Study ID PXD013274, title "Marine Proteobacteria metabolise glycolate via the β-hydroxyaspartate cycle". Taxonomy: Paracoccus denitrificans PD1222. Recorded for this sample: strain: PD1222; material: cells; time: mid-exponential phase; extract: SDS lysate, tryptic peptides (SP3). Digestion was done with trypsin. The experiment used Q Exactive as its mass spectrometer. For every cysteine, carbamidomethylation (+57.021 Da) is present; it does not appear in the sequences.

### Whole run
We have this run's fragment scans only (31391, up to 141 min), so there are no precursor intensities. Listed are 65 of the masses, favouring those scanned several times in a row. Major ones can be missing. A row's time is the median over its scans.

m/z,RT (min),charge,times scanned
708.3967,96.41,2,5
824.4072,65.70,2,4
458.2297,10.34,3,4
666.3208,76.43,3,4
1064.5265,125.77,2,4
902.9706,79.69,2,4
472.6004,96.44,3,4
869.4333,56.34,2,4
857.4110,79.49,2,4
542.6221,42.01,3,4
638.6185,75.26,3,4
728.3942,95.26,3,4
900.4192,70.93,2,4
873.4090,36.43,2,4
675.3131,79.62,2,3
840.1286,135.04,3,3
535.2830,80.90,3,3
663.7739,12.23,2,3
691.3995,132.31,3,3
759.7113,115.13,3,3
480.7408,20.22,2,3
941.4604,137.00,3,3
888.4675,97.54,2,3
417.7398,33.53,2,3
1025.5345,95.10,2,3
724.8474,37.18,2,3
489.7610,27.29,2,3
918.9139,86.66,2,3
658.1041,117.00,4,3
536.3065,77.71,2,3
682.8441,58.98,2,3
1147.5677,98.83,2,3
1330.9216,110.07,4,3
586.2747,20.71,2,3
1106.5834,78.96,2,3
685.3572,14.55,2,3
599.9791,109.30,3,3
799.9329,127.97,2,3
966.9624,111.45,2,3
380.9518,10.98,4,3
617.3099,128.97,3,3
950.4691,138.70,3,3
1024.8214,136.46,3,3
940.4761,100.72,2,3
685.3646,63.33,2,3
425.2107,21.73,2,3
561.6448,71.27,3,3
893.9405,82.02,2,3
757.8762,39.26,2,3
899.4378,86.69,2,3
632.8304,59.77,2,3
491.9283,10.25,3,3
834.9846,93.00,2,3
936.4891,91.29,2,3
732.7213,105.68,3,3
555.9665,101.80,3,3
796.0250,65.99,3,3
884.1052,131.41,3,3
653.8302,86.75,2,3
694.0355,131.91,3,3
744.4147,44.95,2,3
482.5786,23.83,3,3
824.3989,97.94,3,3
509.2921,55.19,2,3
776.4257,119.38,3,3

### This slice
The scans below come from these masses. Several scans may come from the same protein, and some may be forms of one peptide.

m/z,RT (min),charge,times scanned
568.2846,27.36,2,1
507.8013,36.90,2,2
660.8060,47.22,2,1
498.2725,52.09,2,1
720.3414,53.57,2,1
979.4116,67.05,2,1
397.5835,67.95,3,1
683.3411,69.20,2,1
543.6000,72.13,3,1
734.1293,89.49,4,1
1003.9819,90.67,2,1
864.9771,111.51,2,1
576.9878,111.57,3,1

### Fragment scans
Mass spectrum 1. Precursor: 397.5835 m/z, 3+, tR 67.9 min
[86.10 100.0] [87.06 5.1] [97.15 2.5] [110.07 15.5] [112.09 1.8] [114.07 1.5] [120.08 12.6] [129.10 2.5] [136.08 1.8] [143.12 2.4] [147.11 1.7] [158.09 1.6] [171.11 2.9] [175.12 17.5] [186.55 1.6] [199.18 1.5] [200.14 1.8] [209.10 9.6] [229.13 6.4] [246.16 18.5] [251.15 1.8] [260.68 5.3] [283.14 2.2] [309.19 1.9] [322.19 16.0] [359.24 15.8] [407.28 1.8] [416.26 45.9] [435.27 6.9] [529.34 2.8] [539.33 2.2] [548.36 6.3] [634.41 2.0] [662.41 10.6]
First choice: IAHLLNLGLAR
Estimated confidence: firm
Not ruled out: none in contention
Peaks accounted for: L/I immonium 86.10 | N immonium 87.06 | H immonium 110.07 | R-NH3 immonium 112.09 | LG-CO internal 143.12 | y1-NH3 158.09 | LG internal 171.11 | y1 175.12 | AH internal 209.10 | y2-NH3 229.13 | y2 246.16 | HL internal 251.15 | b3 322.19 | y3 359.24 | a4 407.28 | y4 416.26 | b4 435.27 | y5 529.34 | y10²⁺ 539.33 | b5 548.36 | a6 634.41 | b6 662.41

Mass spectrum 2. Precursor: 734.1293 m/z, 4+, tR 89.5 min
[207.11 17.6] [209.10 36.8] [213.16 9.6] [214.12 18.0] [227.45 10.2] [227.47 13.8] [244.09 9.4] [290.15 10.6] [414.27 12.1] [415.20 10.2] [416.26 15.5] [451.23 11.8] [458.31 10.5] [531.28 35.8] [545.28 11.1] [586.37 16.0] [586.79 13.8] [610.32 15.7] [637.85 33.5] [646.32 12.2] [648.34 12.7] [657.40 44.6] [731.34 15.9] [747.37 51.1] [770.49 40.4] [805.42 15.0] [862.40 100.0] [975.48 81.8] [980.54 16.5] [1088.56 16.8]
First choice: HAELIGDGELHLKPSFTILDTDDQIR
Estimated confidence: good
Not ruled out: none in contention
Peaks accounted for: b2 209.10 | DQ internal 244.09 | y3 416.26 | b4 451.23 | y4 531.28 | b11²⁺ 586.79 | y5 646.32 | y6 747.37 | y7 862.40 | y8 975.48 | y9 1088.56

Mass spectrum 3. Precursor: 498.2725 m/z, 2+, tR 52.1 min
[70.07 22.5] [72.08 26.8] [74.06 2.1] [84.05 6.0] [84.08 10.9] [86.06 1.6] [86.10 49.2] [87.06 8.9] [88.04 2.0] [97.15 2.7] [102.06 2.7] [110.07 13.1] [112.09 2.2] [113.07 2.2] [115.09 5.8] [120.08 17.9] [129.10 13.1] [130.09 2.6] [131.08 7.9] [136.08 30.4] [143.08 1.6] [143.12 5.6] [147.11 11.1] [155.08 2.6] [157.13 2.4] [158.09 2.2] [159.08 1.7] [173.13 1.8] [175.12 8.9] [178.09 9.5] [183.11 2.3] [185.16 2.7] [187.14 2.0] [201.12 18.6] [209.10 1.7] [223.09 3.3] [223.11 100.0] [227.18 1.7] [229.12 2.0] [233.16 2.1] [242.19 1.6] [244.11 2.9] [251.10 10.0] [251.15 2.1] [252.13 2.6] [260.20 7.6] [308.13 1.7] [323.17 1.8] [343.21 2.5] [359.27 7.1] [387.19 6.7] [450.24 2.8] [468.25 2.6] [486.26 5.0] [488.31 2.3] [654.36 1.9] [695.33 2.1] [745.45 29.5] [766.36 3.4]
First choice: SYGSLEVLK
Estimated confidence: firm
Not ruled out: none in contention
Peaks accounted for: V immonium 72.08 | E-H2O immonium 84.05 | K-NH3 immonium 84.08 | L/I immonium 86.10 | E immonium 102.06 | y1-H2O 129.10 | y1-NH3 130.09 | Y immonium 136.08 | y1 147.11 | SL-CO internal 173.13 | SL-H2O internal 183.11 | SL internal 201.12 | a2 223.11 | EV internal 229.12 | y2-H2O 242.19 | b2 251.10 | y2 260.20 | b3 308.13 | y3 359.27 | GSLE internal 387.19 | y4 488.31 | y7 745.45

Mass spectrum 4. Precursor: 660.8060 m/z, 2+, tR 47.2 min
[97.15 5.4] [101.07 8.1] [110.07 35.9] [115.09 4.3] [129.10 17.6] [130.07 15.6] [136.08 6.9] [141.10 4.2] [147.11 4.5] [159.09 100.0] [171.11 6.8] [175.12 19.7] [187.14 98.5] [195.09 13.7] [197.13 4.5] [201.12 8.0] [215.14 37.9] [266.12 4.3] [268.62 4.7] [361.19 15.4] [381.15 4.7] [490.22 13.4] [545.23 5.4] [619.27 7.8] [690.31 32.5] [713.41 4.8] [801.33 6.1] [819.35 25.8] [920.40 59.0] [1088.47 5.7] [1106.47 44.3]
First choice: TLWTEAEEGER
Estimated confidence: firm
Not ruled out: none in contention
Peaks accounted for: W immonium 159.09 | y1 175.12 | a2 187.14 | b2-H2O 197.13 | b2 215.14 | y3 361.19 | y4 490.22 | y9-NH3²⁺ 545.23 | y5 619.27 | y6 690.31 | y7-H2O 801.33 | y7 819.35 | y8 920.40 | y9-H2O 1088.47 | y9 1106.47

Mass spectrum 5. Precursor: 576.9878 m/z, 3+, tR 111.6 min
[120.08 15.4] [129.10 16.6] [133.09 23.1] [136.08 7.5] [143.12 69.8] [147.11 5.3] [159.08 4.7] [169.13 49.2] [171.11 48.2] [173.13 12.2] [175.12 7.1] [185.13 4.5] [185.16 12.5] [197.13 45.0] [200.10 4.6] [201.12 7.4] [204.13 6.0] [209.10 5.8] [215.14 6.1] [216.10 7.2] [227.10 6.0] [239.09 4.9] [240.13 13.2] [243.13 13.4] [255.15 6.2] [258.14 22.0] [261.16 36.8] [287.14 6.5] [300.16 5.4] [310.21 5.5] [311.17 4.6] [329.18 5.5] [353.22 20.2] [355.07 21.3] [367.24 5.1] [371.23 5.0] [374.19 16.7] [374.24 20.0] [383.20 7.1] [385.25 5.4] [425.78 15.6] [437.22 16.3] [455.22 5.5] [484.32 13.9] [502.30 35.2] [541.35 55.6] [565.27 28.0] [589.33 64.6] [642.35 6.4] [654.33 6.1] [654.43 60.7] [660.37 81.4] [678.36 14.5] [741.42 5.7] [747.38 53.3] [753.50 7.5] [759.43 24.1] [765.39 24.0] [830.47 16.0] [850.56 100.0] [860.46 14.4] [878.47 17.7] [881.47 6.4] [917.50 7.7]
First choice: GLSLLEGAASAVASGALGGK
Estimated confidence: firm
Not ruled out: none in contention
Peaks accounted for: y1-H2O 129.10 | a2 143.12 | y1 147.11 | AS internal 159.08 | b2 171.11 | LS-CO internal 173.13 | AL internal 185.13 | GAA internal 200.10 | LS internal 201.12 | y2 204.13 | LE-CO internal 215.14 | ASG internal 216.10 | b3-H2O 240.13 | LE internal 243.13 | b3 258.14 | y3 261.16 | GAAS internal 287.14 | LEG internal 300.16 | ASAV internal 329.18 | b4-H2O 353.22 | b4 371.23 | y4 374.24 | b5 484.32 | y6 502.30 | y7 589.33 | y8-H2O 642.35 | y8 660.37 | b8 741.42 | y9 759.43 | y10 830.47 | b10-H2O 881.47 | y11 917.50
Probably co-isolated: HALDQLSIPVLGVLPR, charge 3, m/z 576.68; its peaks: y1 175.12 | b2 209.10 | y3 385.25 | b4 437.22 | y5 541.35 | b5 565.27 | y6 654.43 | b6 678.36 | y7 753.50 | b7 765.39 | y8 850.56 | b8 878.47

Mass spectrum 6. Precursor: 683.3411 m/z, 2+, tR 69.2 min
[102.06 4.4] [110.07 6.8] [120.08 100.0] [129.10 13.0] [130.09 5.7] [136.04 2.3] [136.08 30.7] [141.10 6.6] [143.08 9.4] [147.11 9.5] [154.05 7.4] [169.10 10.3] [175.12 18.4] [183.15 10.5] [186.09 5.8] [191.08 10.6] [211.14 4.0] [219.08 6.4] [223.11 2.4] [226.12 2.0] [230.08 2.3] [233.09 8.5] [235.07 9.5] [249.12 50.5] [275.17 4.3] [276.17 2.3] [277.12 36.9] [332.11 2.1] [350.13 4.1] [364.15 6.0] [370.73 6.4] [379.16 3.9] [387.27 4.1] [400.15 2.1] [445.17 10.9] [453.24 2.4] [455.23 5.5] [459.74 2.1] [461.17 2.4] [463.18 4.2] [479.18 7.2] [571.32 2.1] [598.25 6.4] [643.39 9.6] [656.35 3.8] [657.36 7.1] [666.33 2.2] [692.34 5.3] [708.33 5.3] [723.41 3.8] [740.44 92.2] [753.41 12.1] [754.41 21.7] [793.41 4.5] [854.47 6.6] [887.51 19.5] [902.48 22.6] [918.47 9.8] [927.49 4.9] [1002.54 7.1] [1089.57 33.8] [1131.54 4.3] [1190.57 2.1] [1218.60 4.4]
First choice: FESDFPGAQVIR
Estimated confidence: firm
Not ruled out: none in contention
Peaks accounted for: E immonium 102.06 | F immonium 120.08 | y1 175.12 | PGA internal 226.12 | a2 249.12 | b2 277.12 | SDF internal 350.13 | b3 364.15 | y7²⁺ 370.73 | y3 387.27 | b4-H2O 461.17 | b4 479.18 | y6 643.39 | y7-NH3 723.41 | y7 740.44 | y8 887.51 | y9 1002.54 | y10 1089.57

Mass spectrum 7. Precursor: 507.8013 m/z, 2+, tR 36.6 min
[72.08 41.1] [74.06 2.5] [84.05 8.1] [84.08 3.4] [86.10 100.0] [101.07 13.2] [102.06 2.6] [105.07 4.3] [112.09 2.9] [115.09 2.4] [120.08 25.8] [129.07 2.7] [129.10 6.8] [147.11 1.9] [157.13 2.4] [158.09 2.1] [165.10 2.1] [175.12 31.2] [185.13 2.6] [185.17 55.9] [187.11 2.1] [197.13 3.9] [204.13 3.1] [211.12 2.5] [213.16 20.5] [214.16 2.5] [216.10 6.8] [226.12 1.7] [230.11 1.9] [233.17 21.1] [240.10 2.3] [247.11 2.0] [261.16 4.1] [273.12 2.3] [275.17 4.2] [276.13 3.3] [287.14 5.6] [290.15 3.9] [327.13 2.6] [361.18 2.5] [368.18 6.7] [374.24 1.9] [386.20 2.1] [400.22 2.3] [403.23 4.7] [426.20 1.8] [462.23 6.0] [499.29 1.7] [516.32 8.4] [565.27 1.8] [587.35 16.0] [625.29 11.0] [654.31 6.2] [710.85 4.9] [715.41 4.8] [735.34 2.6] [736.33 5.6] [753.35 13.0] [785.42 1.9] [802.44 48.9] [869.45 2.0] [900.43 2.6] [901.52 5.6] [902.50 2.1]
First choice: IVSQAIIDR
Estimated confidence: firm
Not ruled out: none in contention
Peaks accounted for: V immonium 72.08 | Q-NH3 immonium 84.05 | L/I immonium 86.10 | Q immonium 101.07 | R-NH3 immonium 112.09 | AI-CO internal 157.13 | y1-NH3 158.09 | y1 175.12 | AI internal 185.13 | a2 185.17 | VS internal 187.11 | b2 213.16 | SQ internal 216.10 | y2-NH3 273.12 | SQA internal 287.14 | y2 290.15 | y3-NH3 386.20 | SQAI internal 400.22 | y3 403.23 | b5 499.29 | y4 516.32 | y5 587.35 | y6 715.41 | y7-NH3 785.42 | y7 802.44
Probably co-isolated: LFQYTADR, charge 2, m/z 507.26; its peaks: b2 261.16 | y3 361.18 | y4 462.23 | y5 625.29 | y6 753.35 | y7 900.43

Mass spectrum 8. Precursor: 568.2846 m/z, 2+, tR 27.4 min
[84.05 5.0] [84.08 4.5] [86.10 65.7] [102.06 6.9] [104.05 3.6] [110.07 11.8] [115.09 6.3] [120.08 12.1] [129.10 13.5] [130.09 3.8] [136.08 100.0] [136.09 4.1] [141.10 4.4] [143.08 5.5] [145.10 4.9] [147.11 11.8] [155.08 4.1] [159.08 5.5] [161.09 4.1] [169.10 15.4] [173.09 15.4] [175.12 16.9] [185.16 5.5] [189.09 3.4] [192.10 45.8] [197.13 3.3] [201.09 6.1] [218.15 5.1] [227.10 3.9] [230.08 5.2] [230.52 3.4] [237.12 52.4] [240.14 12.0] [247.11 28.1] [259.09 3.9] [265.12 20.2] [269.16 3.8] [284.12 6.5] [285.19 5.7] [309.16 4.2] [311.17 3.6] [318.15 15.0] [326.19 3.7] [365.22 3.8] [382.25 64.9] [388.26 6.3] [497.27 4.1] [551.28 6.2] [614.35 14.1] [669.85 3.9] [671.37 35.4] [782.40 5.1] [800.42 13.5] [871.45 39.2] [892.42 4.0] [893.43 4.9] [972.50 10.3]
First choice: YTAEGPEGLAK
Estimated confidence: firm
Not ruled out: none in contention
Peaks accounted for: E-H2O immonium 84.05 | K-NH3 immonium 84.08 | L/I immonium 86.10 | E immonium 102.06 | y1-H2O 129.10 | y1-NH3 130.09 | Y immonium 136.08 | TA-CO internal 145.10 | y1 147.11 | GP internal 155.08 | TA internal 173.09 | AE internal 201.09 | y2 218.15 | PE internal 227.10 | a2 237.12 | b2-H2O 247.11 | b2 265.12 | EGP internal 284.12 | b3-H2O 318.15 | y4 388.26 | y6 614.35 | y7 671.37 | y8-H2O 782.40 | y8 800.42 | y9 871.45 | y10 972.50

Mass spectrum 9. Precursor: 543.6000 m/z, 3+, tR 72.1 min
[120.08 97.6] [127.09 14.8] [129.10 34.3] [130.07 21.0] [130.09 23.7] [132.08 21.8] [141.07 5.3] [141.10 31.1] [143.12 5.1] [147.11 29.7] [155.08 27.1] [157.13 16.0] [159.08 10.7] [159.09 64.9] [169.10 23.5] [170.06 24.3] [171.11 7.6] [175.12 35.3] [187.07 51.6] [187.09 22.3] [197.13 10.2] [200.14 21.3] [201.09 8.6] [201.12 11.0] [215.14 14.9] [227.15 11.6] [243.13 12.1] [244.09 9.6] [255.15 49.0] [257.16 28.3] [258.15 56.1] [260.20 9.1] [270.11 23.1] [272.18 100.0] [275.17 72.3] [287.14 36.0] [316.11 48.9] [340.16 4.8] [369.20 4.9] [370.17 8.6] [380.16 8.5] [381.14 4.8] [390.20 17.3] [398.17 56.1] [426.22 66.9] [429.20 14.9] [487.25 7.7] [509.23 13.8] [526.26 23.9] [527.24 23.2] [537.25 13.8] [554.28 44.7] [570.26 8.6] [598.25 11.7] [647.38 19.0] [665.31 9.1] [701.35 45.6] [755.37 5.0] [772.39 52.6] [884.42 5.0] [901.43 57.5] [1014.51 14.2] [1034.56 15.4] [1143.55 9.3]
First choice: WIGEEIEAFQGGHR
Estimated confidence: firm
Not ruled out: none in contention
Peaks accounted for: F immonium 120.08 | W immonium 159.09 | y1 175.12 | a2 272.18 | GEE internal 316.11 | y3 369.20 | y4 426.22 | IGEE internal 429.20 | y5-NH3 537.25 | y5 554.28 | y12²⁺ 665.31 | y6 701.35 | y7-NH3 755.37 | y7 772.39 | y8 901.43 | y9 1014.51 | y10 1143.55

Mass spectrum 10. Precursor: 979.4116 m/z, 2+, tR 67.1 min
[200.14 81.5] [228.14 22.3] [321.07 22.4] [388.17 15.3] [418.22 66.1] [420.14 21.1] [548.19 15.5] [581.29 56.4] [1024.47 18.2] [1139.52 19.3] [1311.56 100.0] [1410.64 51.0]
First choice: NICCVGDDDQSIYGWR
Estimated confidence: firm
Not ruled out: none in contention
Peaks accounted for: a2 200.14 | b2 228.14 | CC internal 321.07 | b3 388.17 | y3 418.22 | CCV internal 420.14 | b4 548.19 | y4 581.29 | y8 1024.47 | y9 1139.52 | y11 1311.56 | y12 1410.64

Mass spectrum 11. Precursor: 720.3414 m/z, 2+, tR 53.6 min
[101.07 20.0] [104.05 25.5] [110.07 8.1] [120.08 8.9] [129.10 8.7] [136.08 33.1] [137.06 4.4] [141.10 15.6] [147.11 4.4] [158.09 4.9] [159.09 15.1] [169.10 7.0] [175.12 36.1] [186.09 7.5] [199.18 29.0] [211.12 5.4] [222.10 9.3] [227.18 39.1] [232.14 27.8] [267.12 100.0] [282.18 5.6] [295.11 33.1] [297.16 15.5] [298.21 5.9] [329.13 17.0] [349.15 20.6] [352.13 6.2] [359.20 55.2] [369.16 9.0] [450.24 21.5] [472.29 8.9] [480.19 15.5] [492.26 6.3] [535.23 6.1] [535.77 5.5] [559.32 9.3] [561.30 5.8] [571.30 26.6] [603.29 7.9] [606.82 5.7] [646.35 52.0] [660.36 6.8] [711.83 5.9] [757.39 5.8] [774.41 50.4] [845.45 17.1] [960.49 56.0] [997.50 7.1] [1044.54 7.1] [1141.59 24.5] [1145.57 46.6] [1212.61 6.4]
First choice: MYGQWQSSLPSR
Estimated confidence: firm
Not ruled out: none in contention
Peaks accounted for: Q immonium 101.07 | M immonium 104.05 | Y immonium 136.08 | y1-NH3 158.09 | W immonium 159.09 | y1 175.12 | GQ internal 186.09 | a2 267.12 | b2 295.11 | YGQ internal 349.15 | b3 352.13 | y3 359.20 | y4 472.29 | b4 480.19 | YGQW internal 535.23 | y9-H2O²⁺ 535.77 | y5 559.32 | y6 646.35 | p-NH3²⁺ 711.83 | y7-NH3 757.39 | y7 774.41 | y8 960.49 | y10 1145.57
Probably co-isolated: LLAPAQGQVTLDGR, charge 2, m/z 719.90; its peaks: b2 227.18 | y2 232.14 | b3 298.21 | y5 561.30 | y6 660.36 | y8 845.45 | y10 1044.54 | y11 1141.59

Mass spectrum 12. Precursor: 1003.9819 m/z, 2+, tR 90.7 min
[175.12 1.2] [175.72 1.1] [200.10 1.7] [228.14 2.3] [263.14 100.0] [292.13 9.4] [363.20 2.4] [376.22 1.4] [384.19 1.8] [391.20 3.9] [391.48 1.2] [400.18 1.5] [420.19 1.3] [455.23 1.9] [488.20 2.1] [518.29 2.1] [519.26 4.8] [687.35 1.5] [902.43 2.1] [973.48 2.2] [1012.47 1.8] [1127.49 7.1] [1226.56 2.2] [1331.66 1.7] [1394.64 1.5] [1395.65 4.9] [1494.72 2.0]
First choice: AGYVQPASQAGGAGSLDDVPF
Estimated confidence: good
Not ruled out: none in contention
Peaks accounted for: QA internal 200.10 | VQ internal 228.14 | y2 263.14 | b3 292.13 | a4 363.20 | QPAS internal 384.19 | b4 391.20 | PASQA internal 455.23 | b5 519.26 | b7 687.35 | b9 902.43 | b10 973.48

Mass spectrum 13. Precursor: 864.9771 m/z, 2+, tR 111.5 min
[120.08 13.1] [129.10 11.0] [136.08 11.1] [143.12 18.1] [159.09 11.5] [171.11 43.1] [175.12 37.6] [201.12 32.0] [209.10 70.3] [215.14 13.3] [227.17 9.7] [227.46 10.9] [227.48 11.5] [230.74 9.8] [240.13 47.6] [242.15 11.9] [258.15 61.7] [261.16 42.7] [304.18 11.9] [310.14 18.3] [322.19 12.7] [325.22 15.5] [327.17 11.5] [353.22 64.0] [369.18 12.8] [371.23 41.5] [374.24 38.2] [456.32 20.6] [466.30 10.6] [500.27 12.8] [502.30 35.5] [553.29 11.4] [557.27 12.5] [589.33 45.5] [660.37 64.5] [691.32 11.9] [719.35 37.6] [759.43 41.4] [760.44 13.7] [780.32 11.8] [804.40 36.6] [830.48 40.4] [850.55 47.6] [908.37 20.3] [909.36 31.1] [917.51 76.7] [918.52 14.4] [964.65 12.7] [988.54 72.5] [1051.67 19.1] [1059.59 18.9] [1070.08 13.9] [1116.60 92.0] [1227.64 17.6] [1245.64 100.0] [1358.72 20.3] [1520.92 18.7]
Same neutral mass as scan 5, at another charge and at about the same time. Shared peaks include that scan's y3, y4, y6, y7, y8, y9, y10 and y11.
First choice: GLSLLEGAASAVASGALGGK
Estimated confidence: firm
Not ruled out: none in contention
Peaks accounted for: y1-H2O 129.10 | a2 143.12 | b2 171.11 | LS internal 201.12 | LL internal 227.17 | b3-H2O 240.13 | AVA internal 242.15 | b3 258.15 | y3 261.16 | b4-H2O 353.22 | b4 371.23 | y4 374.24 | b5-H2O 466.30 | y6 502.30 | y7 589.33 | y8 660.37 | y9 759.43 | y10 830.48 | y11 917.51 | y12 988.54 | y13 1059.59 | y14 1116.60 | y15 1245.64 | y16 1358.72

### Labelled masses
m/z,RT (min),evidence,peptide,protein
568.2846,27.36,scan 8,YTAEGPEGLAK,azoR
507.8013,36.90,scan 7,IVSQAIIDR,azoR
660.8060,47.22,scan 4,TLWTEAEEGER,DNA 3'-5' helicase (A1BA15)
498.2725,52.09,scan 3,SYGSLEVLK,"Amino acid ABC transporter ATP-binding protein, PAAT family (A1B0U5)"
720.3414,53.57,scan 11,MYGQWQSSLPSR,DNA 3'-5' helicase (A1BA15)
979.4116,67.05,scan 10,NICCVGDDDQSIYGWR,DNA 3'-5' helicase (A1BA15)
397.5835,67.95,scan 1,IAHLLNLGLAR,DNA 3'-5' helicase (A1BA15)
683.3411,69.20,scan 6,FESDFPGAQVIR,DNA 3'-5' helicase (A1BA15)
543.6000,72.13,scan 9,WIGEEIEAFQGGHR,DNA 3'-5' helicase (A1BA15)
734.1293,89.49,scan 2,HAELIGDGELHLKPSFTILDTDDQIR,DNA 3'-5' helicase (A1BA15)
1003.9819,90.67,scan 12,AGYVQPASQAGGAGSLDDVPF,DNA 3'-5' helicase (A1BA15)
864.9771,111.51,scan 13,GLSLLEGAASAVASGALGGK,DNA 3'-5' helicase (A1BA15)
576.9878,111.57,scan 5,GLSLLEGAASAVASGALGGK,DNA 3'-5' helicase (A1BA15)

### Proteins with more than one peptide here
- Scans 1, 2, 4, 5, 6, 9, 10, 11, 12 and 13: 9 peptides of DNA 3'-5' helicase (Pden_4295, A1BA15). These scans cover residues 68-78, 127-152, 274-289, 299-310, 339-349, 364-377, 472-491, 652-663 and 779-799 of its 799 residues.
- Scans 7 and 8: 2 peptides of FMN dependent NADH:quinone oxidoreductase (azoR, A1B9N5). These scans cover residues 19-27 and 101-111 of its 182 residues.